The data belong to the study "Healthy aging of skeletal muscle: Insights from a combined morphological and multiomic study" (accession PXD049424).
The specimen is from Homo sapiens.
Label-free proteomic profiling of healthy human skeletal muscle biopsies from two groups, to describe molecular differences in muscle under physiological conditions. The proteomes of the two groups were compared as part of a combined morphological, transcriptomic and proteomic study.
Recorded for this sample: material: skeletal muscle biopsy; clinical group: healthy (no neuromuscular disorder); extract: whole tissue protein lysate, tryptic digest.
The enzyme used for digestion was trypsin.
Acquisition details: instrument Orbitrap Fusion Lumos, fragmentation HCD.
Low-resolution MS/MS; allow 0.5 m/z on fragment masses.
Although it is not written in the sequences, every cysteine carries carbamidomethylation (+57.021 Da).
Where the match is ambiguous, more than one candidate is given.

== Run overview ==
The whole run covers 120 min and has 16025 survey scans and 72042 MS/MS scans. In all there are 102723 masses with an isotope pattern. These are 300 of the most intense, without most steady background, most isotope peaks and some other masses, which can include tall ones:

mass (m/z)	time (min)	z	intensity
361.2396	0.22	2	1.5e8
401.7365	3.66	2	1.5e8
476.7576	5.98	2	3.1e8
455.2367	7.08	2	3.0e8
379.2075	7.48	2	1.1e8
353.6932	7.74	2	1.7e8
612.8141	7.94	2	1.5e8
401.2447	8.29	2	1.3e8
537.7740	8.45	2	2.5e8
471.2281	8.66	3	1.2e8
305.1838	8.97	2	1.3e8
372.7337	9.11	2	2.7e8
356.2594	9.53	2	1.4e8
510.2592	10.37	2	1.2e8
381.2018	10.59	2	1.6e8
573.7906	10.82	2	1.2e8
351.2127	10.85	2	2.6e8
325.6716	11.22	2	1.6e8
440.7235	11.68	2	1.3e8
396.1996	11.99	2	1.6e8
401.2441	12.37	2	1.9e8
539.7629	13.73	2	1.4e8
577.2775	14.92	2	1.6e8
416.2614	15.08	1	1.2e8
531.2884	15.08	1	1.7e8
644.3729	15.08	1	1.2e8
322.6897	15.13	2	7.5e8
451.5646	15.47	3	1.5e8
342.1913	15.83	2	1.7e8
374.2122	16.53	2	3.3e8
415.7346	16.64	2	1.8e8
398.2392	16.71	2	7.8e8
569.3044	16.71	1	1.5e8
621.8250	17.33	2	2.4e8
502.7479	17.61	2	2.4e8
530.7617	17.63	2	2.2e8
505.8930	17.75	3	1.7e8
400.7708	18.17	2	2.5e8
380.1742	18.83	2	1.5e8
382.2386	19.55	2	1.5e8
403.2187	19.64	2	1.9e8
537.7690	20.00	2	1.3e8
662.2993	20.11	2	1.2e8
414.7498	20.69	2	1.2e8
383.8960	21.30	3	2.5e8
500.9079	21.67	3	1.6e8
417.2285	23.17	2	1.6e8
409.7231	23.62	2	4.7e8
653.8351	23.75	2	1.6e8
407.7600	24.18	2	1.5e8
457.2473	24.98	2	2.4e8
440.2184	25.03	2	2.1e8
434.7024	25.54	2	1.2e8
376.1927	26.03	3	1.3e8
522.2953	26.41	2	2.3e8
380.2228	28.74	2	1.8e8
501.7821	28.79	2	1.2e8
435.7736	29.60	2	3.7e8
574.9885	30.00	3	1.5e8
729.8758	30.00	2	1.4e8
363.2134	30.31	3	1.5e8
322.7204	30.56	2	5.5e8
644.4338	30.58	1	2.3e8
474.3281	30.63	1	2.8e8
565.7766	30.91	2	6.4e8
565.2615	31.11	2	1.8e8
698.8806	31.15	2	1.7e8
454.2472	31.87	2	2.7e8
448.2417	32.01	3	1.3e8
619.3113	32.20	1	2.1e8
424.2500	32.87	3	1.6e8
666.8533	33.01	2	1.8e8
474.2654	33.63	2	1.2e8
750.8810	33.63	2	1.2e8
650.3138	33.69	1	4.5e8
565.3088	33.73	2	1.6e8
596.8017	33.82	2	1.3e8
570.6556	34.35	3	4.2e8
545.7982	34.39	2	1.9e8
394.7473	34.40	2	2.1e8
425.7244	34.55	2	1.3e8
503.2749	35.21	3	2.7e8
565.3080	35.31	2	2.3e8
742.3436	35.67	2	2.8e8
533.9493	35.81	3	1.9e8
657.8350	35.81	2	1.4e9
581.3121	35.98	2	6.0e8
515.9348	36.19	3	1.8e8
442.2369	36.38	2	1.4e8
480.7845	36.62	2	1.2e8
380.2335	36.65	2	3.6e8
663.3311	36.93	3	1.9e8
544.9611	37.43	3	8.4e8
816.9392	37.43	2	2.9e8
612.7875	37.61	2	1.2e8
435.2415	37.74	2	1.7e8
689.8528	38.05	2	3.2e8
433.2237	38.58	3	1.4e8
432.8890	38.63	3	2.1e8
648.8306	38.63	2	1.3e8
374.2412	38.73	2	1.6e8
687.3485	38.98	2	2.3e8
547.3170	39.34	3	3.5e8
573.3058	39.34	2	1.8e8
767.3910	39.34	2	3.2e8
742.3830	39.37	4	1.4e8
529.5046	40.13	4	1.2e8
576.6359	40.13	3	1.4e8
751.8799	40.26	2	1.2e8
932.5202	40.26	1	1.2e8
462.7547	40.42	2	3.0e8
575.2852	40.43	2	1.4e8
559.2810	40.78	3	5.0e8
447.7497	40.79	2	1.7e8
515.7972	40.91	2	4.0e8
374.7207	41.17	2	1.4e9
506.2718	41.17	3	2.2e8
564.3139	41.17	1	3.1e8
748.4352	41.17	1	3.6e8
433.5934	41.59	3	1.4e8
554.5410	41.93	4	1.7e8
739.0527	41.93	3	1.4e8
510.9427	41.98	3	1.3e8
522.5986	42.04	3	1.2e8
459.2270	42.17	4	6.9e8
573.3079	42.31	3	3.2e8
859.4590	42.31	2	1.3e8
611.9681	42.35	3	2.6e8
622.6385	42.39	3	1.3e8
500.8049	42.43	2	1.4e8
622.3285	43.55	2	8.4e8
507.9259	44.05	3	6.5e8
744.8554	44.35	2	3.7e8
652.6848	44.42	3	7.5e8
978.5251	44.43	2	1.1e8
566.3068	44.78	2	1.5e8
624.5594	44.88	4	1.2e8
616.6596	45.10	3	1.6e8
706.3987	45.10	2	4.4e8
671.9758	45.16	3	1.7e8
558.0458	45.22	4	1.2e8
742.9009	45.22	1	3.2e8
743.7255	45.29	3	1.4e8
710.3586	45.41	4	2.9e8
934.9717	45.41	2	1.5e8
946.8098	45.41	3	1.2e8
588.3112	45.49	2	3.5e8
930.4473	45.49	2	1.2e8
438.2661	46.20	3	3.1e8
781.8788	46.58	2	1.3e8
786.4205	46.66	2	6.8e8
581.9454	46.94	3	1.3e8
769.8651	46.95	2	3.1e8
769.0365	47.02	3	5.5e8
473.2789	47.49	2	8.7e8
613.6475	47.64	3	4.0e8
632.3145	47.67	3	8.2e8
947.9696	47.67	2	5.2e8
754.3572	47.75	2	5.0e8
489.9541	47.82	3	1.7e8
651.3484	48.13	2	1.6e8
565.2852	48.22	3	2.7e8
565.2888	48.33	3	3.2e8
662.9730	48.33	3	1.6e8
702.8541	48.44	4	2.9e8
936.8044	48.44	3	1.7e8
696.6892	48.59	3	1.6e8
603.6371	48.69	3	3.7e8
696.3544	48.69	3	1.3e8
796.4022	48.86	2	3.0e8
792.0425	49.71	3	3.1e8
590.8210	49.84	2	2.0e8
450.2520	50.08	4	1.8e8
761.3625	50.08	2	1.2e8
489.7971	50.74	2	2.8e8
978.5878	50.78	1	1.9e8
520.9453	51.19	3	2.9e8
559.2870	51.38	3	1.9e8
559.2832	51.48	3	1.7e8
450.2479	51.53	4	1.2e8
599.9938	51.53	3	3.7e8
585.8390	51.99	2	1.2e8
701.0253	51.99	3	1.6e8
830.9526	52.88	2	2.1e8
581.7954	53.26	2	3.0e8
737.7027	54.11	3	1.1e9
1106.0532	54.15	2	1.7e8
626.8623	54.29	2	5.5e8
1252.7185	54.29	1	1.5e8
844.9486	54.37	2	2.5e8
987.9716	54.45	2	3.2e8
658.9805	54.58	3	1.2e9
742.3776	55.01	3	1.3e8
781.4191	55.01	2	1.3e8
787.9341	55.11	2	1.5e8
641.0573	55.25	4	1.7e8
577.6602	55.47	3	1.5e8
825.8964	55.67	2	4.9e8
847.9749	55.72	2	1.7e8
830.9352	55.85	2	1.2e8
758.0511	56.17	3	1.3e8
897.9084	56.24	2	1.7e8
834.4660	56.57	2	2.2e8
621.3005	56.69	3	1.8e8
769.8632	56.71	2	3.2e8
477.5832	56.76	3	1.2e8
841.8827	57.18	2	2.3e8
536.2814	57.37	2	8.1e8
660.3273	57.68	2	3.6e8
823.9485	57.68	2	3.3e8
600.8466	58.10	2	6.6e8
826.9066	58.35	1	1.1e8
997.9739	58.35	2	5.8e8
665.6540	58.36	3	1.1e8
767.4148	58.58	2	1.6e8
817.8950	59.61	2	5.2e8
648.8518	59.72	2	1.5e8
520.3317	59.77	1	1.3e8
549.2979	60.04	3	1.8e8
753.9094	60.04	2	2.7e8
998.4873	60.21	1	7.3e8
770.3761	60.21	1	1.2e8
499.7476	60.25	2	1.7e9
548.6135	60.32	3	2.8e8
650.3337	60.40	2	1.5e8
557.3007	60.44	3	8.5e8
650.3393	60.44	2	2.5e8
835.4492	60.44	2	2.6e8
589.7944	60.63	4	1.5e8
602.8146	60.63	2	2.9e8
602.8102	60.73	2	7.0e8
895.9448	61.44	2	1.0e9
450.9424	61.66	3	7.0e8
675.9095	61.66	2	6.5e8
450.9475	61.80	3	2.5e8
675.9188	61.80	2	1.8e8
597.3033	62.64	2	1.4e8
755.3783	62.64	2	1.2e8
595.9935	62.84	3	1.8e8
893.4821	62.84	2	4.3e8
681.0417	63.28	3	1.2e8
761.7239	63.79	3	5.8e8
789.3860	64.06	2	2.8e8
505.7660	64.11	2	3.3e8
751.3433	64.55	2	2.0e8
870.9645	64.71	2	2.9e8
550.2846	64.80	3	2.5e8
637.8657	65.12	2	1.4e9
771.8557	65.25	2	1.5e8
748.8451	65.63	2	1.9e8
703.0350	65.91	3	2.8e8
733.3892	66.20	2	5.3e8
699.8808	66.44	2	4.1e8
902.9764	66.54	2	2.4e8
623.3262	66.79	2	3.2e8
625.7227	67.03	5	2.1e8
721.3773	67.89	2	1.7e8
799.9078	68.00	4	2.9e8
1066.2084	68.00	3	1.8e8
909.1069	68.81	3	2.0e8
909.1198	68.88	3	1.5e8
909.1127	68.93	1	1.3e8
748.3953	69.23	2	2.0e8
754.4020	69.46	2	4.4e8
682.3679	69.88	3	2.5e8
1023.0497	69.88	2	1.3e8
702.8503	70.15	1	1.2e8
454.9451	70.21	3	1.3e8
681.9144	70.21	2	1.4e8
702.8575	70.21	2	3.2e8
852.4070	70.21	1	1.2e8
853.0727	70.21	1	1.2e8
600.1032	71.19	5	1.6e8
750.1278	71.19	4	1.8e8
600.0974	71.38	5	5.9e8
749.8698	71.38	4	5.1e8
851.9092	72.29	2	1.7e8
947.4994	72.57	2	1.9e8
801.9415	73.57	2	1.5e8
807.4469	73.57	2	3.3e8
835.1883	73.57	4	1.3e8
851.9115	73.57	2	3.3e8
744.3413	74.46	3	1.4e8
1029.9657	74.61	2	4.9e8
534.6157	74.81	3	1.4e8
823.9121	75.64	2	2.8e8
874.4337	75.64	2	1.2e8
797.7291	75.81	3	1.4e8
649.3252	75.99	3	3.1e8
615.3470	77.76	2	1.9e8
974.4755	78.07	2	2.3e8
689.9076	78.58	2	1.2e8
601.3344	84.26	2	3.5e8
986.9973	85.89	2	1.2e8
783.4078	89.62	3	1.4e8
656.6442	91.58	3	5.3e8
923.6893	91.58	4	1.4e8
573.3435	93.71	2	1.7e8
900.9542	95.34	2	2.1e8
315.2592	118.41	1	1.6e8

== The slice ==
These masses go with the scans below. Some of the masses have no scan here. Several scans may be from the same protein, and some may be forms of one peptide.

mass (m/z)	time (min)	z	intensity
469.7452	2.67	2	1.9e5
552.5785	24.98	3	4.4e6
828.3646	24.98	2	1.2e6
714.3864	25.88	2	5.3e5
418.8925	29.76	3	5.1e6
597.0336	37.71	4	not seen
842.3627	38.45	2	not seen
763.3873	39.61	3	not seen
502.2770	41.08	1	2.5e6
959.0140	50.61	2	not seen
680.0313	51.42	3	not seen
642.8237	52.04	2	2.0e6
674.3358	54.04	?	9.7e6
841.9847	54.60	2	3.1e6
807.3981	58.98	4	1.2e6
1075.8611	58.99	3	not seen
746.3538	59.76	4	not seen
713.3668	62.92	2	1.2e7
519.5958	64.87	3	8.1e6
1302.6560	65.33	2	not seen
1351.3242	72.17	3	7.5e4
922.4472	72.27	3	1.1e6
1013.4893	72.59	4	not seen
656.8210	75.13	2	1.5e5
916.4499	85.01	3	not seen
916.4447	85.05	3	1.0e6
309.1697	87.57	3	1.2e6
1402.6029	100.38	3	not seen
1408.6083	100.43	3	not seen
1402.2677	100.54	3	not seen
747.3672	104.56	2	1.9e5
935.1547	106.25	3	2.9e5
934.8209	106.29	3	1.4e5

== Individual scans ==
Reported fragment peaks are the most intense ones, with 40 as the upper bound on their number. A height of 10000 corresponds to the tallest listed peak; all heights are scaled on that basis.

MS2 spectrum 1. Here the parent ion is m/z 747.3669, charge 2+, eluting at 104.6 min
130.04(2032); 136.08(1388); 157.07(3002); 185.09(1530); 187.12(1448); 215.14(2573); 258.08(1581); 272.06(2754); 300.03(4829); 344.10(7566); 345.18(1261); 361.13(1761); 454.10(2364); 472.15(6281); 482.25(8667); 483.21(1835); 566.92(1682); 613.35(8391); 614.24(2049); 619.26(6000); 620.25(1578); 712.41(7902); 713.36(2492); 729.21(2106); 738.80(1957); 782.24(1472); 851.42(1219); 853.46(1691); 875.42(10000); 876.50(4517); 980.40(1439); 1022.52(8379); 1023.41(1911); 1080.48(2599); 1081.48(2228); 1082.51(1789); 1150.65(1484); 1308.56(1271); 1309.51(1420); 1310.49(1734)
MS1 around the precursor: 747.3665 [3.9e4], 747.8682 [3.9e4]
Ions assigned: 272.06 [y2] | 482.25 [y4] | 613.35 [y5] | 712.41 [y6] | 875.42 [y7] | 1022.52 [y8] | 1150.65 [y9] | 215.14 [b1] | 344.10 [b2] | 472.15 [b3] | 619.26 [b4] | 782.24 [b5] | 157.07 [y1-H2O] | 454.10 [b3-H2O] | 187.12 [a1] | 136.08 [imm Y] | 483.21 [y4 isotope] | 614.24 [y5 isotope] | 620.25 [b4 isotope] | 713.36 [y6 isotope] | 876.50 [y7 isotope] | 1023.41 [y8 isotope]
Leading candidate: [+27.9949]-WEQFYVMPLPR, probability 90%
From: Titin (TTN, Q8WZ42)

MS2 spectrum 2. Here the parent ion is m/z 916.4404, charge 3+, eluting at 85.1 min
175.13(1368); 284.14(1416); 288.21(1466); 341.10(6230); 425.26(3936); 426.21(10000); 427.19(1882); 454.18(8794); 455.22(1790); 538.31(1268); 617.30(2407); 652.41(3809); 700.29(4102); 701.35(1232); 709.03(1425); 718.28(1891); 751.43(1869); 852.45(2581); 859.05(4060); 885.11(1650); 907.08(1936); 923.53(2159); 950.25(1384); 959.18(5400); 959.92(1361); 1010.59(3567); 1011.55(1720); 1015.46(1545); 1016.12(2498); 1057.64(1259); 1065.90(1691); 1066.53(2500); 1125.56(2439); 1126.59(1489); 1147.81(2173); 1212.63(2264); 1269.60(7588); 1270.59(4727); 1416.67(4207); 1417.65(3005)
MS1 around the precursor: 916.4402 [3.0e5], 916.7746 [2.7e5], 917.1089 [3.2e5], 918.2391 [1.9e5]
Ions assigned: 175.13 [y1] | 288.21 [y2] | 425.26 [y3] | 538.31 [y4] | 652.41 [y5] | 751.43 [y6] | 852.45 [y7] | 923.53 [y8] | 1010.59 [y9] | 1125.56 [y10] | 1212.63 [y11] | 1269.60 [y12] | 1416.67 [y13] | 709.03 [y13 2+] | 859.05 [y16 2+] | 959.18 [y18 2+] | 1015.46 [y19 2+] | 1066.53 [y20 2+] | 1147.81 [y21 2+] | 284.14 [b3] | 341.10 [b4] | 454.18 [b5] | 617.30 [b6] | 718.28 [b7] | 700.29 [b7-H2O] | 426.21 [a5] | 455.22 [b5 isotope] | 701.35 [b7-H2O isotope] | 1011.55 [y9 isotope] | 1126.59 [y10 isotope] | 1270.59 [y12 isotope] | 1417.65 [y13 isotope]
Leading candidate: [-17.0265]-QDGGLYTLSLGNEFGSDSATVNIHIR, probability 90%
From: Titin (TTN, Q8WZ42)

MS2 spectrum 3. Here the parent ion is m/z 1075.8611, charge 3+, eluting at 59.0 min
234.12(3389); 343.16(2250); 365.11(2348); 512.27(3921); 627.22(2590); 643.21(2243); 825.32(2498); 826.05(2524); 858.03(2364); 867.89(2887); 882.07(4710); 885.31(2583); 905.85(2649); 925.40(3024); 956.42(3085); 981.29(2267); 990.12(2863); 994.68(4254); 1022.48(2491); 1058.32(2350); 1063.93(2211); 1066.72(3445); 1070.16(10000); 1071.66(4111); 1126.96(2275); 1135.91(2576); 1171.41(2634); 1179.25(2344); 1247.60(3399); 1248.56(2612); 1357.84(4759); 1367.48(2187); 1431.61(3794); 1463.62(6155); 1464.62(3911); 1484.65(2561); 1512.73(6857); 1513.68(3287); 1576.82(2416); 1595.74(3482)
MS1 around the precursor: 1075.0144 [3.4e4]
Ions assigned: 234.12 [y2] | 365.11 [y3] | 512.27 [y4] | 627.22 [y5] | 956.42 [y8] | 1247.60 [y10] | 1463.62 [y12] | 1576.82 [y13] | 1022.48 [y17 2+] | 1171.41 [y20 2+] | 994.68 [y25 3+] | 885.31 [b7] | 1512.73 [b13] | 825.32 [b14 2+] | 882.07 [b15 2+] | 925.40 [b16 2+] | 990.12 [b17 2+] | 1071.66 [b18 2+] | 1135.91 [b19 2+] | 1179.25 [b20 2+] | 1357.84 [b23 2+] | 905.85 [b23 3+] | 1431.61 [b24 2+] | 1063.93 [y18-H2O 2+] | 981.29 [b17-H2O 2+ or b17-NH3 2+] | 1126.96 [b19-H2O 2+ or b19-NH3 2+] | 1070.16 [p-H2O 3+] | 1248.56 [y10 isotope] | 1464.62 [y12 isotope] | 1513.68 [b13 isotope]
Leading candidate: EDEELLRPVTTTQHLSEYKSELDFMSK, probability 99%
From: Titin (TTN, Q8WZ42)

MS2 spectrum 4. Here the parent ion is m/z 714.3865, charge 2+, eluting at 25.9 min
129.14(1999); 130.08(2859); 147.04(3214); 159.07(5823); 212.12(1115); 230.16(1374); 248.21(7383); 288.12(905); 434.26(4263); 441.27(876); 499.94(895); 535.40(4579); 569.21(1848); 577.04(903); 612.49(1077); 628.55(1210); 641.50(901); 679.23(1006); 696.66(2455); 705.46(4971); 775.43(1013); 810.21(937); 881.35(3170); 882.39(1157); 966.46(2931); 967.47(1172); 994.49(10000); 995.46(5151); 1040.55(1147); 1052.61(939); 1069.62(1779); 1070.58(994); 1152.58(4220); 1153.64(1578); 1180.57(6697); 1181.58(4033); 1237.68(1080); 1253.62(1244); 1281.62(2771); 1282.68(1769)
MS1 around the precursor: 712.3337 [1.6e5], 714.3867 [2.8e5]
Ions assigned: 147.04 [y1] | 248.21 [y2] | 434.26 [y3] | 1069.62 [y9] | 535.40 [y9 2+] | 628.55 [y11 2+] | 881.35 [b9] | 441.27 [b9 2+] | 994.49 [b10] | 1180.57 [b11] | 1281.62 [b12] | 641.50 [b12 2+] | 129.14 [y1-H2O] | 130.08 [y1-NH3] | 1052.61 [y9-NH3] | 1237.68 [y11-H2O] | 212.12 [b3-H2O] | 966.46 [a10] | 1253.62 [a12] | 230.16 [b3 or y2-H2O] | 705.46 [p-H2O 2+] | 159.07 [imm W] | 882.39 [b9 isotope] | 995.46 [b10 isotope] | 1070.58 [y9 isotope] | 1181.58 [b11 isotope] | 1282.68 [b12 isotope]
Leading candidate: ATGEPRPTAIWTK, probability 99%
From: Titin (TTN, Q8WZ42)

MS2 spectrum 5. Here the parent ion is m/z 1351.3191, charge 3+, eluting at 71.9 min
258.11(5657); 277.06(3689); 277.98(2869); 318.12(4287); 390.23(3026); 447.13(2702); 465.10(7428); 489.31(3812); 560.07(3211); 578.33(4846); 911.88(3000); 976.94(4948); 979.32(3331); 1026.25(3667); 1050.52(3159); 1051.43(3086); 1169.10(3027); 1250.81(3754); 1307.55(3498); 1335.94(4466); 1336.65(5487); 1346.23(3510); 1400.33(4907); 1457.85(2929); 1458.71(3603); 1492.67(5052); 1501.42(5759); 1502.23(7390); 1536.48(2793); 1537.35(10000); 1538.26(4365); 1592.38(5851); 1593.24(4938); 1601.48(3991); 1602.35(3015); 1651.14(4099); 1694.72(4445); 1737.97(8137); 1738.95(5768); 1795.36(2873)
Ions assigned: 489.31 [y4] | 979.32 [y8] | 1050.52 [y9] | 1307.55 [y11] | 1492.67 [y13] | 911.88 [y16 2+] | 1026.25 [y18 2+] | 1169.10 [y21 2+] | 1335.94 [y24 2+] | 1400.33 [y25 2+] | 1457.85 [y26 2+] | 1501.42 [y27 2+] | 1651.14 [y30 2+] | 1694.72 [y31 2+] | 1737.97 [y32 2+] | 465.10 [b4] | 578.33 [b5] | 1537.35 [b29 2+] | 318.12 [b3-H2O] | 447.13 [b4-H2O] | 1536.48 [b15-NH3 or y28 2+] | 1601.48 [y29 2+ or b30 2+]
Leading candidate: STFEISSVQ[+0.9840]ASDEGNYSVVVENSEGKQEAEFTLTIQK, probability 30%; or STFEISSVQASDEGNYSVVVENSEGKQEAEFTLTIQK isolated at M+1, probability 30%; or STFEISSVQASDEGNYSVVVEN[+0.9840]SEGKQEAEFTLTIQK, probability 10%; or another sequence or form, probability 30%
From: Titin (TTN, Q8WZ42), if the peptide is right

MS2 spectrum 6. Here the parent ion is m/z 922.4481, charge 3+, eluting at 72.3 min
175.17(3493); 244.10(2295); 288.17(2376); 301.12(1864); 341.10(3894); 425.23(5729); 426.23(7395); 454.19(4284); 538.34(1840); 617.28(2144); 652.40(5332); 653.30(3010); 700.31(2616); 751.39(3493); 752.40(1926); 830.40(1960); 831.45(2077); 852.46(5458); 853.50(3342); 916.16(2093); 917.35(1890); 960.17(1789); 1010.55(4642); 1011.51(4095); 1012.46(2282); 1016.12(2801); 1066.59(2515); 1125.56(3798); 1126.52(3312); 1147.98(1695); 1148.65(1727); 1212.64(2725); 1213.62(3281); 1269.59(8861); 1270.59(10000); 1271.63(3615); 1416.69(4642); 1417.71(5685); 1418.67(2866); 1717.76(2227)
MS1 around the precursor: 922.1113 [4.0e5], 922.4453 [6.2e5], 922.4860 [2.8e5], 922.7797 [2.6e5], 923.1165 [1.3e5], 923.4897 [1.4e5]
Ions assigned: 175.17 [y1] | 288.17 [y2] | 425.23 [y3] | 538.34 [y4] | 653.30 [y5] | 752.40 [y6] | 853.50 [y7] | 1011.51 [y9] | 1126.52 [y10] | 1213.62 [y11] | 1270.59 [y12] | 1417.71 [y13] | 1717.76 [y16] | 916.16 [y17 2+] | 1016.12 [y19 2+] | 1066.59 [y20 2+] | 1147.98 [y21 2+] | 244.10 [b2] | 301.12 [b3] | 700.31 [y13-H2O 2+] | 341.10 [b4-NH3] | 454.19 [b5-NH3] | 617.28 [b6-NH3] | 830.40 [b8-H2O] | 1012.46 [y9 isotope] | 1271.63 [y12 isotope] | 1418.67 [y13 isotope]
Leading candidate: QDGGLYTLSLGNEFGSDSATVN[+0.9840]IHIR, probability 50%; or QDGGLYTLSLGN[+0.9840]EFGSDSATVNIHIR, probability 30%; or another sequence or form, probability 20%
The doubt is over which residue is modified.
From: Titin (TTN, Q8WZ42), if the peptide is right

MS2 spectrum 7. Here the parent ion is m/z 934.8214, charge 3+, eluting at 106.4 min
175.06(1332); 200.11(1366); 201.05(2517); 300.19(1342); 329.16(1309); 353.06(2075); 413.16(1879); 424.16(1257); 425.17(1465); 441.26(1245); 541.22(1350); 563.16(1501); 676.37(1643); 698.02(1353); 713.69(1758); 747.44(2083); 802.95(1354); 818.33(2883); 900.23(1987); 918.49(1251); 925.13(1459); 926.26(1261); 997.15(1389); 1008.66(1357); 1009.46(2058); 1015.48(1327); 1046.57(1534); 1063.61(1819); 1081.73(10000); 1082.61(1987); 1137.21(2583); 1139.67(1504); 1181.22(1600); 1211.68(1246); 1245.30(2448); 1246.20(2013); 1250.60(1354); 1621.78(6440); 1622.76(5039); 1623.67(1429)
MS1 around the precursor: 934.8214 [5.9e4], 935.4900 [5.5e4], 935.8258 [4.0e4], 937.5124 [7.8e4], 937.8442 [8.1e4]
Ions assigned: 175.06 [y1] | 563.16 [y4] | 676.37 [y5] | 747.44 [y6] | 1046.57 [y8] | 1621.78 [y13] | 1081.73 [y18 2+] | 1181.22 [y20 2+] | 1245.30 [y22 2+] | 201.05 [b2] | 1250.60 [b23 2+] | 353.06 [b4-H2O] | 424.16 [b5-H2O] | 1622.76 [y13 isotope]
Leading candidate: EALGAAQPDSLKPYAEDIWALLFQR, probability 90%
From: Cullin-associated NEDD8-dissociated protein 2 (CAND2, O75155)

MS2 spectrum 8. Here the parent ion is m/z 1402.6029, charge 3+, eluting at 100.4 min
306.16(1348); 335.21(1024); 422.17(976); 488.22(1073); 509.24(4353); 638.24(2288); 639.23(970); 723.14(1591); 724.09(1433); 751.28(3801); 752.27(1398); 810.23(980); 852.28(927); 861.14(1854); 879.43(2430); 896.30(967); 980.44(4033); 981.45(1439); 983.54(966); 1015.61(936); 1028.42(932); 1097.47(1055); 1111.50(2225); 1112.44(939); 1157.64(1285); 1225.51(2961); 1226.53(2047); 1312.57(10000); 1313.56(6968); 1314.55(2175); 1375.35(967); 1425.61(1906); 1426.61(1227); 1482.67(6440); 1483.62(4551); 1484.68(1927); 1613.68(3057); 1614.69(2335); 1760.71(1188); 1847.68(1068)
Ions assigned: 335.21 [y3] | 422.17 [y4] | 509.24 [y5] | 638.24 [y6] | 751.28 [y7] | 879.43 [y8] | 980.44 [y9] | 1111.50 [y10] | 1225.51 [y11] | 1312.57 [y12] | 1425.61 [y13] | 1482.67 [y14] | 1613.68 [y15] | 1760.71 [y16] | 1847.68 [y17] | 306.16 [b3] | 723.14 [b7] | 810.23 [b8] | 1028.42 [b10] | 983.54 [b18 2+] | 1097.47 [b11-H2O] | 639.23 [y6 isotope] | 752.27 [y7 isotope] | 981.45 [y9 isotope] | 1112.44 [y10 isotope] | 1226.53 [y11 isotope] | 1313.56 [y12 isotope] | 1426.61 [y13 isotope] | 1483.62 [y14 isotope] | 1614.69 [y15 isotope]
Leading candidate: FASMSAQSMSSMQESFVEMSSSSFMGISNMTQLESSTSK isolated at M+1, probability 90%
From: Titin (TTN, Q8WZ42)

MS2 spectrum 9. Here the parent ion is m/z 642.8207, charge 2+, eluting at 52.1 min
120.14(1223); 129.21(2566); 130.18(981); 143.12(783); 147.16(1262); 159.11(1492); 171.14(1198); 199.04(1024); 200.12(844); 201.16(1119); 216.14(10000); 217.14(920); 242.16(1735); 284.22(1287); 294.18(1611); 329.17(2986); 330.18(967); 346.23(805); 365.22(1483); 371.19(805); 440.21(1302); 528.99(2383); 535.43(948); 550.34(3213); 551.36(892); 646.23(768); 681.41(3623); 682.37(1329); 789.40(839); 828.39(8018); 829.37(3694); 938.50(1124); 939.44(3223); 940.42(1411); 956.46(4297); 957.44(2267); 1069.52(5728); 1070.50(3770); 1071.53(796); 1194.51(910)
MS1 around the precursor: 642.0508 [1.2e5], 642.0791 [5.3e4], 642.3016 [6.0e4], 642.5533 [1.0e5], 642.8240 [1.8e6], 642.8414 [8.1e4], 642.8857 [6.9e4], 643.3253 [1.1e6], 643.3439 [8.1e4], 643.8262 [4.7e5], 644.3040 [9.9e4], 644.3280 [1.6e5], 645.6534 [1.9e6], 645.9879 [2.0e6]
Ions assigned: 147.16 [y1] | 294.18 [y2] | 365.22 [y3] | 550.34 [y5] | 681.41 [y6] | 828.39 [y7] | 956.46 [y8] | 1069.52 [y9] | 535.43 [y9 2+] | 216.14 [b2] | 329.17 [b3] | 938.50 [y8-H2O] | 939.44 [y8-NH3] | 199.04 [b2-NH3] | 440.21 [b4-NH3] | 120.14 [imm F] | 551.36 [y5 isotope] | 682.37 [y6 isotope] | 829.37 [y7 isotope] | 940.42 [y8-NH3 isotope] | 957.44 [y8 isotope] | 1070.50 [y9 isotope]
Leading candidate: TNLQFMGQAFK, probability 90%
From: Titin (TTN, Q8WZ42)

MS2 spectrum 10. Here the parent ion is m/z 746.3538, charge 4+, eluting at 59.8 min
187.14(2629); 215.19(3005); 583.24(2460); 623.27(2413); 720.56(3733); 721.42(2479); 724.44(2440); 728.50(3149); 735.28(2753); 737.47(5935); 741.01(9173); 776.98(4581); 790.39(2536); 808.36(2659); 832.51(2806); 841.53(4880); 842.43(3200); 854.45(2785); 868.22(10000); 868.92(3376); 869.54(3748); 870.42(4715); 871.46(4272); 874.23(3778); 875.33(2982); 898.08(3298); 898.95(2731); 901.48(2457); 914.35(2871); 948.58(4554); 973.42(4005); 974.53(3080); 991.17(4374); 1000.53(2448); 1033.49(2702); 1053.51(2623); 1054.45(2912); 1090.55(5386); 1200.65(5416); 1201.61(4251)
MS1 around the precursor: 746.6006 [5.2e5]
Ions assigned: 583.24 [y5] | 914.35 [y8] | 776.98 [y13 2+] | 841.53 [y14 2+] | 898.08 [y15 2+] | 948.58 [y16 2+] | 1054.45 [y18 2+] | 874.23 [b8] | 973.42 [b9] | 1033.49 [y9-H2O] | 832.51 [y14-H2O 2+] | 974.53 [b9 isotope]
Leading candidate: IHYTNTSGVLTLEILDCHTDDSGTYR isolated at M+1, probability 80%; or IHYTN[+0.9840]TSGVLTLEILDCHTDDSGTYR, probability 10%
Deamidation and a 13C precursor both add about 1 Da.
From: Titin (TTN, Q8WZ42)

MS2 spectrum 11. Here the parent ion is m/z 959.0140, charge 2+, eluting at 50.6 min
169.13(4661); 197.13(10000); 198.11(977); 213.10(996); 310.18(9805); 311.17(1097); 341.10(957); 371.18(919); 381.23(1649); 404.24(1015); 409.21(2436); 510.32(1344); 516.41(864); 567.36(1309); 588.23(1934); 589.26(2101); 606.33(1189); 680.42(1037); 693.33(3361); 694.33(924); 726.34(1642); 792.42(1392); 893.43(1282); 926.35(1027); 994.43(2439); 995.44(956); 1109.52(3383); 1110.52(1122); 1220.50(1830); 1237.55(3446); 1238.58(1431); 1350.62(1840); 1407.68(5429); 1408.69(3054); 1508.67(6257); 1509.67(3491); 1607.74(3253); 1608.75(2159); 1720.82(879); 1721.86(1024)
Ions assigned: 404.24 [y4] | 606.33 [y6] | 693.33 [y7] | 792.42 [y8] | 893.43 [y9] | 994.43 [y10] | 1109.52 [y11] | 1237.55 [y12] | 1350.62 [y13] | 1407.68 [y14] | 1508.67 [y15] | 1607.74 [y16] | 1720.82 [y17] | 197.13 [b2] | 310.18 [b3] | 409.21 [b4] | 510.32 [b5] | 567.36 [b6] | 680.42 [b7] | 588.23 [y6-H2O] | 589.26 [y6-NH3] | 1220.50 [y12-NH3] | 169.13 [a2] | 381.23 [a4] | 694.33 [y7 isotope] | 995.44 [y10 isotope] | 1110.52 [y11 isotope] | 1238.58 [y12 isotope] | 1408.69 [y14 isotope] | 1509.67 [y15 isotope] | 1608.75 [y16 isotope] | 1721.86 [y17 isotope]
Leading candidate: PVIVTGLQDTTVSSDSVAK, probability 99%
From: Titin (TTN, Q8WZ42)

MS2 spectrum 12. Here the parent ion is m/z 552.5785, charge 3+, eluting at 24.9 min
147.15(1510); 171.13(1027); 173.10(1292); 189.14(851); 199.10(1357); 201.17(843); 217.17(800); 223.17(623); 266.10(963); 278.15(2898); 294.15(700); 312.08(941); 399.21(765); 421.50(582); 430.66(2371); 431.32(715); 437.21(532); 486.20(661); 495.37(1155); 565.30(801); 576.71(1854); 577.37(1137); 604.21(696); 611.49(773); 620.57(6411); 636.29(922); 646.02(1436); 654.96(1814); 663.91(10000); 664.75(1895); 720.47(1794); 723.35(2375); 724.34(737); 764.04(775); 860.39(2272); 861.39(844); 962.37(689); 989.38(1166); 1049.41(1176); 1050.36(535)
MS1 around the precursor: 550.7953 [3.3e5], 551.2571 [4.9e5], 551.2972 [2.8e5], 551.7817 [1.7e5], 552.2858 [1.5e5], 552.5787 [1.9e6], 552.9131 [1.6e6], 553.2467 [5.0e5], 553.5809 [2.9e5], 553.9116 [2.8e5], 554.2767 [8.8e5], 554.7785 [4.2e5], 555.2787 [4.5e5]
Ions assigned: 147.15 [y1] | 278.15 [y2] | 565.30 [y5] | 636.29 [y6] | 723.35 [y7] | 860.39 [y8] | 430.66 [y8 2+] | 989.38 [y9] | 495.37 [y9 2+] | 576.71 [y10 2+] | 620.57 [y11 2+] | 663.91 [y12 2+] | 720.47 [y13 2+] | 764.04 [y14 2+] | 217.17 [b2] | 611.49 [y11-H2O 2+] | 654.96 [y12-H2O 2+] | 199.10 [b2-H2O] | 312.08 [b3-H2O] | 189.14 [a2] | 724.34 [y7 isotope] | 861.39 [y8 isotope]
Leading candidate: ESLSSYEHSASAEMK, probability 99%
From: Titin (TTN, Q8WZ42)

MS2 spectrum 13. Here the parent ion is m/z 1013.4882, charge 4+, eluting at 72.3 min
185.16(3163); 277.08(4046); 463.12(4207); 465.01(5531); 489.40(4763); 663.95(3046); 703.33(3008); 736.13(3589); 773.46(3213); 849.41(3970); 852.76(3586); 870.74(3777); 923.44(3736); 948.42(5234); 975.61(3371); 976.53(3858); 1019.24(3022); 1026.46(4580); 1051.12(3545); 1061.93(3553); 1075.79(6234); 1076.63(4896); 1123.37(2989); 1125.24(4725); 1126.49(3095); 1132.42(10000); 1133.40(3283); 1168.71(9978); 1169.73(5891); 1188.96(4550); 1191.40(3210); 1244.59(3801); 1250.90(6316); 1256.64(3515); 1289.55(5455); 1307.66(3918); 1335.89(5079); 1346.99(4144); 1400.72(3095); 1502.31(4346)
Ions assigned: 489.40 [y4] | 703.33 [y6] | 1307.66 [y11] | 976.53 [y17 2+] | 1026.46 [y18 2+] | 1075.79 [y19 2+] | 1125.24 [y20 2+] | 1168.71 [y21 2+] | 1335.89 [y24 2+] | 465.01 [b4] | 1123.37 [y31-H2O 3+]
Leading candidate: STFEISSVQASDEGNYSVVVENSEGKQEAEFTLTIQK, probability 90%
From: Titin (TTN, Q8WZ42)

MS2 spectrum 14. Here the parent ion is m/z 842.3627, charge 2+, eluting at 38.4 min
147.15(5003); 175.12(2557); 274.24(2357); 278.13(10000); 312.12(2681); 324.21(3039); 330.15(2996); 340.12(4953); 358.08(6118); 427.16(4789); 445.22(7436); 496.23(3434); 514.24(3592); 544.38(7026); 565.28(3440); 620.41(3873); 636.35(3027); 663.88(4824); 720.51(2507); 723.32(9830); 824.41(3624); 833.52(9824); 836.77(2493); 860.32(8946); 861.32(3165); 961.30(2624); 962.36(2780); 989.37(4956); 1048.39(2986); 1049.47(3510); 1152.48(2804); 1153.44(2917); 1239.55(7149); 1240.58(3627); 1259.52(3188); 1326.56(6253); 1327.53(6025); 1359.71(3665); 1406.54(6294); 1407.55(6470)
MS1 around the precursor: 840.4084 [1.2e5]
Against scan 12, this peptide measures about 28.00 Da heavier. Recurring here: that scan's y5, y6, y7, y8, y9, y11 2+, y12 2+ and y13 2+.
Ions assigned: 147.15 [y1] | 278.13 [y2] | 565.28 [y5] | 636.35 [y6] | 723.32 [y7] | 860.32 [y8] | 989.37 [y9] | 1152.48 [y10] | 1239.55 [y11] | 620.41 [y11 2+] | 1326.56 [y12] | 663.88 [y12 2+] | 720.51 [y13 2+] | 358.08 [b3] | 445.22 [b4] | 824.41 [b7] | 961.30 [b8] | 1048.39 [b9] | 1406.54 [b13] | 340.12 [b3-H2O] | 427.16 [b4-H2O] | 514.24 [b5-H2O] | 1259.52 [b12-H2O] | 330.15 [a3] | 833.52 [p-H2O 2+] | 861.32 [y8 isotope] | 1240.58 [y11 isotope] | 1327.53 [y12 isotope] | 1407.55 [b13 isotope]
Leading candidate: [+27.9949]-ESLSSYEHSASAEMK, probability 85%; or another sequence or form, probability 15%
From: Titin (TTN, Q8WZ42)

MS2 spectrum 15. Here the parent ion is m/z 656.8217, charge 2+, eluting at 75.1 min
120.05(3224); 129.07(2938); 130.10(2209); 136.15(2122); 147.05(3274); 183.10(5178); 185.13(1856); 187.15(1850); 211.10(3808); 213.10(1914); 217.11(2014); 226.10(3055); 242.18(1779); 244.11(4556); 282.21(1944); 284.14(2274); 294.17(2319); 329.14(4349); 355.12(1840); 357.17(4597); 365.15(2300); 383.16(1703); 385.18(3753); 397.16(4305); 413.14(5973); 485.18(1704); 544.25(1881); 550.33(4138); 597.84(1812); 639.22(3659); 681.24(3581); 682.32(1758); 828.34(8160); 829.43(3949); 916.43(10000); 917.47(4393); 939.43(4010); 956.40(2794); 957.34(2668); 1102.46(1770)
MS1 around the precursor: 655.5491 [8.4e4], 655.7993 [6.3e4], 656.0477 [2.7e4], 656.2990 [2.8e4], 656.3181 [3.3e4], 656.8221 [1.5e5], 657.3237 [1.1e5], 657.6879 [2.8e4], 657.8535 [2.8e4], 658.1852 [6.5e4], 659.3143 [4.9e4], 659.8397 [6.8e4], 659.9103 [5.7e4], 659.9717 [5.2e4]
Against scan 9, the neutral mass is about 28.00 Da heavier. Shared peaks include that scan's y1, y2, y3, y5, y6, y7 and y8. Shifted by that mass: that scan's b2 to 244.11, b3 to 357.17.
Ions assigned: 147.05 [y1] | 294.17 [y2] | 365.15 [y3] | 550.33 [y5] | 681.24 [y6] | 828.34 [y7] | 956.40 [y8] | 244.11 [b2] | 357.17 [b3] | 485.18 [b4] | 129.07 [y1-H2O] | 226.10 [b2-H2O] | 329.14 [a3] | 120.05 [imm F] | 682.32 [y6 isotope] | 829.43 [y7 isotope]
Leading candidate: [+27.9949]-TNLQFMGQAFK, probability 90%
From: Titin (TTN, Q8WZ42)

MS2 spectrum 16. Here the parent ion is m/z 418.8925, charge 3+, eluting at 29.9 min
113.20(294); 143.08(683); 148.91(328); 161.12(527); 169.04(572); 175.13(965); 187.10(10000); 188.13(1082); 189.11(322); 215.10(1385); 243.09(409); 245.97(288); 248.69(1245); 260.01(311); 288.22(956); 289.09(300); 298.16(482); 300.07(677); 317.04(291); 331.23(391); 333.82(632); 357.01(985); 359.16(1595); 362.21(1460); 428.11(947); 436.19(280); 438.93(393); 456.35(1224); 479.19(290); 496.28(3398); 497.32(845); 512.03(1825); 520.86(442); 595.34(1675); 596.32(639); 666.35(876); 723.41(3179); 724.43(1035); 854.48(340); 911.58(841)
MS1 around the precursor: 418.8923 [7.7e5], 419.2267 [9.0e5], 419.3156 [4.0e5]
Ions assigned: 175.13 [y1] | 288.22 [y2] | 359.16 [y3] | 496.28 [y4] | 248.69 [y4 2+] | 595.34 [y5] | 298.16 [y5 2+] | 666.35 [y6] | 333.82 [y6 2+] | 723.41 [y7] | 362.21 [y7 2+] | 854.48 [y8] | 428.11 [y8 2+] | 911.58 [y9] | 456.35 [y9 2+] | 520.86 [y10 2+] | 215.10 [b2] | 479.19 [y4-NH3] | 187.10 [a2] | 497.32 [y4 isotope] | 596.32 [y5 isotope] | 724.43 [y7 isotope]
Leading candidate: TLEGMGAVHALR, probability 99%
From: Titin (TTN, Q8WZ42)

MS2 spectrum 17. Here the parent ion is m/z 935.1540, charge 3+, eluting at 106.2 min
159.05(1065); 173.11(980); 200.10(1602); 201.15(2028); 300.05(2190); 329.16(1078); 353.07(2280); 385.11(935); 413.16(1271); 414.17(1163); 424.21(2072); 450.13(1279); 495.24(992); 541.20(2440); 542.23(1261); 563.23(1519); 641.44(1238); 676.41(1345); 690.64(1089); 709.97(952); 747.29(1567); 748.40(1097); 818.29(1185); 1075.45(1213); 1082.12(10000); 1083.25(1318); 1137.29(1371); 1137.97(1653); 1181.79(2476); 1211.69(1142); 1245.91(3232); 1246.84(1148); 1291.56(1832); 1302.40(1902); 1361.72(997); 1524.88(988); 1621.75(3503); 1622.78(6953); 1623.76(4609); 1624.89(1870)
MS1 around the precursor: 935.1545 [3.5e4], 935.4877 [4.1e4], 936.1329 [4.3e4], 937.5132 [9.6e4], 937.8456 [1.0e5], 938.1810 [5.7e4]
Ions assigned: 450.13 [y3] | 563.23 [y4] | 676.41 [y5] | 747.29 [y6] | 1361.72 [y11] | 1524.88 [y12] | 1621.75 [y13] | 201.15 [b2] | 641.44 [b7] | 353.07 [b4-H2O] | 424.21 [b5-H2O] | 495.24 [b6-H2O] | 173.11 [a2] | 159.05 [imm W]
Leading candidate: EALGAAQPDSLKPYAEDIWALLFQR isolated at M+1, probability 65%; or another sequence or form, probability 35%
From: Cullin-associated NEDD8-dissociated protein 2 (CAND2, O75155), if the peptide is right

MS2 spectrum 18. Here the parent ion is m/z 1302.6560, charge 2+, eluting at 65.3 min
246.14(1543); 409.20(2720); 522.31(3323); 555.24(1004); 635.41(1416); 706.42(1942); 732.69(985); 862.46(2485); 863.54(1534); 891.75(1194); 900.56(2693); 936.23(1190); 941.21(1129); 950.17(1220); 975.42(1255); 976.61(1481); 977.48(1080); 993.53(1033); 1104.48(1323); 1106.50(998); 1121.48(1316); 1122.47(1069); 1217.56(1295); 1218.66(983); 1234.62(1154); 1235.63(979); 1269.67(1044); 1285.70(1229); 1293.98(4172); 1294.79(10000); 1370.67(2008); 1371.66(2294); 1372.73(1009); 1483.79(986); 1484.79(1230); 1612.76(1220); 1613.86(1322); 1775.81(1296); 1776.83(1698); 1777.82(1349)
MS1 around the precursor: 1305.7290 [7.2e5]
Ions assigned: 246.14 [y2] | 409.20 [y3] | 522.31 [y4] | 635.41 [y5] | 706.42 [y6] | 862.46 [y8] | 977.48 [y9] | 1106.50 [y10] | 1269.67 [y11] | 1370.67 [y12] | 1483.79 [y13] | 1612.76 [y14] | 1775.81 [y15] | 1121.48 [b9] | 1234.62 [b10] | 900.56 [b15 2+] | 950.17 [b16 2+] | 555.24 [b5-NH3] | 975.42 [b8-NH3] | 1104.48 [b9-NH3] | 1217.56 [b10-NH3] | 1293.98 [p-H2O 2+] | 863.54 [y8 isotope] | 1122.47 [b9 isotope] | 1218.66 [b10-NH3 isotope] | 1235.63 [b10 isotope] | 1613.86 [y14 isotope] | 1776.83 [y15 isotope]
Leading candidate: QLENSEKYEITYEDGVAILYVK, probability 99%
From: Titin (TTN, Q8WZ42)

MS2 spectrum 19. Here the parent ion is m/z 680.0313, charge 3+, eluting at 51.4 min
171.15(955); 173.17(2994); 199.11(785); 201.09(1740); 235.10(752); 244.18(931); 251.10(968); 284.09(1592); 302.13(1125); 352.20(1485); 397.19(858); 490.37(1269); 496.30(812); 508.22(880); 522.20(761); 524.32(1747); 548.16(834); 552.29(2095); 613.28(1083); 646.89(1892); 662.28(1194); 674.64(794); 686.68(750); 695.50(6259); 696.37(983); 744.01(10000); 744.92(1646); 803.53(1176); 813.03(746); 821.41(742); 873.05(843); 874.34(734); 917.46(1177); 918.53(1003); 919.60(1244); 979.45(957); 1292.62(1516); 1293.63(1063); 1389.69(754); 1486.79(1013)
Ions assigned: 522.20 [y4] | 979.45 [y8] | 548.16 [y9 2+] | 1292.62 [y11] | 646.89 [y11 2+] | 1389.69 [y12] | 695.50 [y12 2+] | 1486.79 [y13] | 744.01 [y13 2+] | 496.30 [y13 3+] | 919.60 [y16 2+] | 613.28 [y16 3+] | 201.09 [b2] | 302.13 [b3] | 552.29 [b5] | 873.05 [b16 2+] | 874.34 [y7-H2O] | 803.53 [y14-H2O 2+] | 284.09 [b3-H2O] | 397.19 [b4-H2O] | 173.17 [a2] | 524.32 [a5] | 490.37 [y8 2+ or y13-H2O 3+] | 1293.63 [y11 isotope]
Leading candidate: TVTLHPPPTDSTLRPMFK, probability 99%
From: Titin (TTN, Q8WZ42)

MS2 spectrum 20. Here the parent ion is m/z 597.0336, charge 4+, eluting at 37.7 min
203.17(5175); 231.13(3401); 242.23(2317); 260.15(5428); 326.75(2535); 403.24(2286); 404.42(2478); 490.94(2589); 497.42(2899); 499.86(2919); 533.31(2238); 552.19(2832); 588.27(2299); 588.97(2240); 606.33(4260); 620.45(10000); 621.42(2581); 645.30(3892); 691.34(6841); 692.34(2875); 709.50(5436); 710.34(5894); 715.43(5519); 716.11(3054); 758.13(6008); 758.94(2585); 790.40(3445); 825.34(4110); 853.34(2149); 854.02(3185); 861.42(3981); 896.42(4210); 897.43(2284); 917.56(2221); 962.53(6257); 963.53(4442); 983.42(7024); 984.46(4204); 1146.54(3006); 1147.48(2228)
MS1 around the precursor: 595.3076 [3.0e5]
Ions assigned: 260.15 [y2] | 552.19 [y4] | 710.34 [y6] | 825.34 [y7] | 896.42 [y8] | 983.42 [y9] | 1146.54 [y10] | 716.11 [y12 2+] | 853.34 [y14 2+] | 715.43 [y18 3+] | 758.13 [y19 3+] | 242.23 [b2] | 620.45 [b10 2+] | 497.42 [b12 3+] | 917.56 [b16 2+] | 897.43 [y8 isotope] | 984.46 [y9 isotope] | 1147.48 [y10 isotope]
Leading candidate: LKEN[+0.9840]GHFQFHYSADGTYELK, probability 85%; or LKENGHFQ[+0.9840]FHYSADGTYELK, probability 10%
The doubt is over which residue is modified.
From: Titin (TTN, Q8WZ42)

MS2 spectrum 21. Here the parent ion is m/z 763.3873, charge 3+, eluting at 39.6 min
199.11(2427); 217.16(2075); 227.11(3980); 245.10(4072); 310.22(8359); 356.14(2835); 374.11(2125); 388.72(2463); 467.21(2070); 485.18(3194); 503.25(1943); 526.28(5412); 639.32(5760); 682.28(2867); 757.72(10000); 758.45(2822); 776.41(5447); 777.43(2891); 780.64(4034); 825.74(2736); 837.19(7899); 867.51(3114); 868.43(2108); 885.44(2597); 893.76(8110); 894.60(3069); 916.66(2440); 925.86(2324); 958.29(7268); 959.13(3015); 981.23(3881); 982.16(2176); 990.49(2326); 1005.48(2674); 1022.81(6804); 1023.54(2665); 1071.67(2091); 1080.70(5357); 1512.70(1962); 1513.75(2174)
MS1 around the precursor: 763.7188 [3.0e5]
Relative to scan 3, this peptide measures about 937.42 Da lighter. The peaks in common include that scan's b7, b13, b14 2+, b16 2+ and b18 2+. Moved by the same mass, divided by the ion's charge: that scan's y10 to 310.22 (y2 here), y12 to 526.28 (y4 here), y13 to 639.32 (y5 here), y25 3+ to 682.28 (y17 3+ here).
Ions assigned: 310.22 [y2] | 526.28 [y4] | 639.32 [y5] | 776.41 [y6] | 388.72 [y6 2+] | 1005.48 [y8] | 780.64 [y13 2+] | 837.19 [y14 2+] | 893.76 [y15 2+] | 958.29 [y16 2+] | 1022.81 [y17 2+] | 682.28 [y17 3+] | 245.10 [b2] | 374.11 [b3] | 885.44 [b7] | 1512.70 [b13] | 825.74 [b14 2+] | 925.86 [b16 2+] | 1071.67 [b18 2+] | 758.45 [y6-H2O] | 227.11 [b2-H2O] | 356.14 [b3-H2O] | 485.18 [b4-H2O] | 867.51 [b7-H2O] | 916.66 [b16-H2O 2+] | 981.23 [b17-H2O 2+] | 217.16 [a2] | 503.25 [b4 or y8 2+] | 757.72 [p-H2O 3+] | 777.43 [y6 isotope] | 1513.75 [b13 isotope]
Leading candidate: EDEELLRPVTTTQHLSEYK, probability 99%
From: Titin (TTN, Q8WZ42)

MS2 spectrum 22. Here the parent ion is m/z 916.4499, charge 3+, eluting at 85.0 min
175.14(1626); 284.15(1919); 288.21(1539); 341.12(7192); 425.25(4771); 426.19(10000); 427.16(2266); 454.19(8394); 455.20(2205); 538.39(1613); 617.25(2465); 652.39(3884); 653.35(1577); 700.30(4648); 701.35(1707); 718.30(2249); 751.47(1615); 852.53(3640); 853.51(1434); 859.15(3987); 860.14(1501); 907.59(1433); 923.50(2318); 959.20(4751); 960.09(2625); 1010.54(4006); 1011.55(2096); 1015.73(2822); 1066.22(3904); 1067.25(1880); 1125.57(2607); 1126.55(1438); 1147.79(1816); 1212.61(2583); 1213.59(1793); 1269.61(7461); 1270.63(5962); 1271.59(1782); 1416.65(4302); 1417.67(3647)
The same precursor as scan 2 and at about the same time. Recurring here: scan 2's y11, y12, y13, y16 2+, y18 2+, y19 2+, y20 2+ and y21 2+.
Ions assigned: 175.14 [y1] | 288.21 [y2] | 425.25 [y3] | 538.39 [y4] | 652.39 [y5] | 751.47 [y6] | 852.53 [y7] | 923.50 [y8] | 1010.54 [y9] | 1125.57 [y10] | 1212.61 [y11] | 1269.61 [y12] | 1416.65 [y13] | 859.15 [y16 2+] | 959.20 [y18 2+] | 1015.73 [y19 2+] | 1066.22 [y20 2+] | 1147.79 [y21 2+] | 284.15 [b3] | 341.12 [b4] | 454.19 [b5] | 617.25 [b6] | 718.30 [b7] | 700.30 [b7-H2O] | 426.19 [a5] | 455.20 [b5 isotope] | 653.35 [y5 isotope] | 701.35 [b7-H2O isotope] | 853.51 [y7 isotope] | 1011.55 [y9 isotope] | 1126.55 [y10 isotope] | 1213.59 [y11 isotope] | 1270.63 [y12 isotope] | 1417.67 [y13 isotope]
Leading candidate: [-17.0265]-QDGGLYTLSLGNEFGSDSATVNIHIR, probability 99%
From: Titin (TTN, Q8WZ42)

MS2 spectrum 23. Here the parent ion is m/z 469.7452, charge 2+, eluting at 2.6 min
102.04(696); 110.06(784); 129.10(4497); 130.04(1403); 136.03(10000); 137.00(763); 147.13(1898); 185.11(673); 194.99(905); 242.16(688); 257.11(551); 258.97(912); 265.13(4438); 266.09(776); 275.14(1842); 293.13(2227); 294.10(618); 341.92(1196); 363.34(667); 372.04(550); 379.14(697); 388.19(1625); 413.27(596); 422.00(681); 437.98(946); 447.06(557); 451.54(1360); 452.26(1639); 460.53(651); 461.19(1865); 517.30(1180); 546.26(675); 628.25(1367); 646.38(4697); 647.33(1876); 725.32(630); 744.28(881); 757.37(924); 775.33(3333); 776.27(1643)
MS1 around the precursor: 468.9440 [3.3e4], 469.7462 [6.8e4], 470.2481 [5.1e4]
Ions assigned: 147.13 [y1] | 275.14 [y2] | 388.19 [y3] | 517.30 [y4] | 646.38 [y5] | 293.13 [b2] | 422.00 [b3] | 129.10 [y1-H2O] | 257.11 [y2-H2O] | 775.33 [b6-NH3] | 102.04 [a1] | 265.13 [a2] | 136.03 [imm Y] | 647.33 [y5 isotope] | 776.27 [b6-NH3 isotope]
Leading candidate: EYEELKK, probability 80%; or YEEELKK, probability 20%
The order of two neighbouring residues is in doubt.
From: GDP-fucose protein O-fucosyltransferase 2 (POFUT2, Q9Y2G5), if the peptide is right

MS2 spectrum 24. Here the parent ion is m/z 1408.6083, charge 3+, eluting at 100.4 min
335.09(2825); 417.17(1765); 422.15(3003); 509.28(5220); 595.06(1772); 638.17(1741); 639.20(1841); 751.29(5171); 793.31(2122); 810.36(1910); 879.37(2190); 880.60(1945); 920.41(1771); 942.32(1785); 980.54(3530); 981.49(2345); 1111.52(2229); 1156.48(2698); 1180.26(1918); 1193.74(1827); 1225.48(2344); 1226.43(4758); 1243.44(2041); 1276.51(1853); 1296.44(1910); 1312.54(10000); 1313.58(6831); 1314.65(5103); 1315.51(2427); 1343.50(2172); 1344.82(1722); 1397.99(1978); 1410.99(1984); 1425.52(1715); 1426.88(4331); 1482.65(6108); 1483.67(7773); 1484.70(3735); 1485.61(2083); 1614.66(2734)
Ions assigned: 335.09 [y3] | 422.15 [y4] | 509.28 [y5] | 638.17 [y6] | 751.29 [y7] | 879.37 [y8] | 980.54 [y9] | 1111.52 [y10] | 1225.48 [y11] | 1312.54 [y12] | 1425.52 [y13] | 1482.65 [y14] | 595.06 [b6] | 810.36 [b8] | 793.31 [b8-NH3] | 981.49 [y9 isotope] | 1313.58 [y12 isotope]
Leading candidate: FASMSAQSMSSMQESFVEM[+15.9949]SSSSFMGISNMTQLESSTSK isolated at M+3, probability 30%; or FASMSAQSMSSM[+15.9949]QESFVEMSSSSFMGISNMTQLESSTSK isolated at M+3, probability 20%; or FASMSAQSMSSMQESFVEMSSSSFM[+15.9949]GISNMTQLESSTSK isolated at M+3, probability 20%; or FASMSAQSM[+15.9949]SSMQESFVEMSSSSFMGISNMTQLESSTSK isolated at M+3, probability 10%; or another sequence or form, probability 20%
The doubt is over which residue is modified.
From: Titin (TTN, Q8WZ42), if the peptide is right

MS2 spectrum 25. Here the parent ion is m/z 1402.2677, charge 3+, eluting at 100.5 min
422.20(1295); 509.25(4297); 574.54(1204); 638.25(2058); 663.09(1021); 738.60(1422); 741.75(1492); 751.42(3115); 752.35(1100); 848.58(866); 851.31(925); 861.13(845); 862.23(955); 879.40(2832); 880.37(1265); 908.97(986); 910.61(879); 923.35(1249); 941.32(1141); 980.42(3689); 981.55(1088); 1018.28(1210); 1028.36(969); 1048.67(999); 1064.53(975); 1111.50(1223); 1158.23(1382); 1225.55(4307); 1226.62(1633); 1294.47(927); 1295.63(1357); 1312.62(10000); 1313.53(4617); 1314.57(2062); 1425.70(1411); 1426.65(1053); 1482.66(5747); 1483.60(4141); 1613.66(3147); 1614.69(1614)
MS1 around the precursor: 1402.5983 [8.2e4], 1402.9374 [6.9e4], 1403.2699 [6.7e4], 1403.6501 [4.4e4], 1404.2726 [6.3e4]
Ions assigned: 422.20 [y4] | 509.25 [y5] | 638.25 [y6] | 751.42 [y7] | 879.40 [y8] | 980.42 [y9] | 1111.50 [y10] | 1225.55 [y11] | 1312.62 [y12] | 1425.70 [y13] | 1482.66 [y14] | 741.75 [y14 2+] | 1613.66 [y15] | 941.32 [b9] | 1028.36 [b10] | 1295.63 [y12-NH3] | 923.35 [b9-H2O] | 752.35 [y7 isotope] | 880.37 [y8 isotope] | 981.55 [y9 isotope] | 1226.62 [y11 isotope] | 1313.53 [y12 isotope] | 1426.65 [y13 isotope] | 1483.60 [y14 isotope] | 1614.69 [y15 isotope]
Leading candidate: FASMSAQSMSSMQESFVEMSSSSFMGISNMTQLESSTSK, probability 90%
From: Titin (TTN, Q8WZ42)

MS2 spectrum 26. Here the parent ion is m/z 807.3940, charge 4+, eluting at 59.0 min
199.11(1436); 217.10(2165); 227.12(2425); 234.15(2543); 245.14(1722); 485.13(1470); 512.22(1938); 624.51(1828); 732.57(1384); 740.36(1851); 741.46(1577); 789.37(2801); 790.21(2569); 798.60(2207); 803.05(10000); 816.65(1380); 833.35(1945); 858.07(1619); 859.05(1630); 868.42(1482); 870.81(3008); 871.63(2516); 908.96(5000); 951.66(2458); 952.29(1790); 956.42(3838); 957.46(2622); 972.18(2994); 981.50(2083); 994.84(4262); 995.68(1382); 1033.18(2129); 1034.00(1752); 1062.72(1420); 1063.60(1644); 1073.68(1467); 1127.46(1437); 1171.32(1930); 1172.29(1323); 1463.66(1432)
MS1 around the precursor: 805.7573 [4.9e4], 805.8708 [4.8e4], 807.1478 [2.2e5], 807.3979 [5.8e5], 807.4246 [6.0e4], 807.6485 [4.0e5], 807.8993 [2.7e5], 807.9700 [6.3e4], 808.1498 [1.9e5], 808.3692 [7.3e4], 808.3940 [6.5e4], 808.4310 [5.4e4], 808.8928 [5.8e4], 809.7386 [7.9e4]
Ions assigned: 234.15 [y2] | 512.22 [y4] | 740.36 [y6] | 956.42 [y8] | 624.51 [y10 2+] | 1463.66 [y12] | 732.57 [y12 2+] | 789.37 [y13 2+] | 972.18 [y16 2+] | 1171.32 [y20 2+] | 833.35 [y21 3+] | 870.81 [y22 3+] | 908.96 [y23 3+] | 951.66 [y24 3+] | 994.84 [y25 3+] | 1033.18 [y26 3+] | 245.14 [b2] | 227.12 [b2-H2O] | 485.13 [b4-H2O] | 868.42 [b7-NH3] | 816.65 [b14-H2O 2+] | 1062.72 [b18-H2O 2+] | 217.10 [a2 or y2-NH3] | 957.46 [y8 isotope]
Leading candidate: EDEELLRPVTTTQHLSEYKSELDFMSK isolated at M+1, probability 40%; or EDEELLRPVTTTQ[+0.9840]HLSEYKSELDFMSK, probability 30%; or EDEELLR[+0.9840]PVTTTQHLSEYKSELDFMSK, probability 5%; or another sequence or form, probability 25%
From: Titin (TTN, Q8WZ42), if the peptide is right

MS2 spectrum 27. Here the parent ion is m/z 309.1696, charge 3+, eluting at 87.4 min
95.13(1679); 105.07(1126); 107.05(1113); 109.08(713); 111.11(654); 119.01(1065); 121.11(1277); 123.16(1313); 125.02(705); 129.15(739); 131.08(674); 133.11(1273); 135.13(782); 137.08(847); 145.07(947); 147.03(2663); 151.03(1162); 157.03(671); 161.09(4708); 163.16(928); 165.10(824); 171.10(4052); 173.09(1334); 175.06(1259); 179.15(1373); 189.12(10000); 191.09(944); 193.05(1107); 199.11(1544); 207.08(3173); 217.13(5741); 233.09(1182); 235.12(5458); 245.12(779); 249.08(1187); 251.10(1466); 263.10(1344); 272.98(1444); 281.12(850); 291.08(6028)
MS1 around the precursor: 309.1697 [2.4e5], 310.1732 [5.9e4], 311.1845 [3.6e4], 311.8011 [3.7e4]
Ions assigned: none
Leading candidate: unassigned

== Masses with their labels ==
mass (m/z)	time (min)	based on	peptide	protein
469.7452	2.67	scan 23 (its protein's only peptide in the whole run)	EYEELKK (uncertain)	POFUT2, if the peptide is right (rests on one peptide)
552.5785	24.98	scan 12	ESLSSYEHSASAEMK	TTN
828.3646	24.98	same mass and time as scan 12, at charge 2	ESLSSYEHSASAEMK	TTN
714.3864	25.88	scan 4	ATGEPRPTAIWTK	TTN
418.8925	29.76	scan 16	TLEGMGAVHALR	TTN
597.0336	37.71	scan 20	LKEN[+0.9840]GHFQFHYSADGTYELK (site uncertain)	TTN
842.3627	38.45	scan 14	[+27.9949]-ESLSSYEHSASAEMK	TTN
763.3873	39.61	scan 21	EDEELLRPVTTTQHLSEYK	TTN
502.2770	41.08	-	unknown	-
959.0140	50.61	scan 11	PVIVTGLQDTTVSSDSVAK	TTN
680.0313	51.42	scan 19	TVTLHPPPTDSTLRPMFK	TTN
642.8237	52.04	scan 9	TNLQFMGQAFK	TTN
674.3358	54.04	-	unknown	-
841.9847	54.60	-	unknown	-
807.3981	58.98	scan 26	EDEELLRPVTTTQHLSEYKSELDFMSK isolated at M+1 (only a guess)	TTN, if the peptide is right
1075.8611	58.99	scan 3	EDEELLRPVTTTQHLSEYKSELDFMSK	TTN
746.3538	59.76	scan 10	IHYTNTSGVLTLEILDCHTDDSGTYR isolated at M+1 (uncertain)	TTN
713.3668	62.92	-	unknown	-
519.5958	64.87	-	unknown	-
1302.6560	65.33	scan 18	QLENSEKYEITYEDGVAILYVK	TTN
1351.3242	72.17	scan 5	STFEISSVQ[+0.9840]ASDEGNYSVVVENSEGKQEAEFTLTIQK (only a guess)	TTN, if the peptide is right
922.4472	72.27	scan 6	QDGGLYTLSLGNEFGSDSATVN[+0.9840]IHIR (only a guess)	TTN, if the peptide is right
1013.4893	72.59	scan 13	STFEISSVQASDEGNYSVVVENSEGKQEAEFTLTIQK	TTN
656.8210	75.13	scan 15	[+27.9949]-TNLQFMGQAFK	TTN
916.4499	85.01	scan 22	[-17.0265]-QDGGLYTLSLGNEFGSDSATVNIHIR	TTN
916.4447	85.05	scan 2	[-17.0265]-QDGGLYTLSLGNEFGSDSATVNIHIR	TTN
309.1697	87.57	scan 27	unknown	-
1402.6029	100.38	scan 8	FASMSAQSMSSMQESFVEMSSSSFMGISNMTQLESSTSK isolated at M+1	TTN
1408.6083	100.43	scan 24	FASMSAQSMSSMQESFVEM[+15.9949]SSSSFMGISNMTQLESSTSK isolated at M+3 (only a guess)	TTN, if the peptide is right
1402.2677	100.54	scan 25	FASMSAQSMSSMQESFVEMSSSSFMGISNMTQLESSTSK	TTN
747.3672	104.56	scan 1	[+27.9949]-WEQFYVMPLPR	TTN
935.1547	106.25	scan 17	EALGAAQPDSLKPYAEDIWALLFQR isolated at M+1 (uncertain)	CAND2, if the peptide is right
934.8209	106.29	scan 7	EALGAAQPDSLKPYAEDIWALLFQR	CAND2

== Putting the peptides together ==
- Scans 1, 2, 3, 4, 8, 9, 10, 11, 12, 13, 14, 15, 16, 18, 19, 20, 21, 22 and 25: 15 peptides of Titin (TTN, Q8WZ42). These scans cover residues 31957-31968, 32535-32556, 32708-32725, 32959-32969, 33128-33154, 33347-33372, 33450-33464, 33543-33579, 33685-33704, 33729-33739, 33779-33797, 33802-33814, 34207-34245 and 34323-34348 of its 34350 residues. Scans 5, 6, 24 and 26 may belong here too.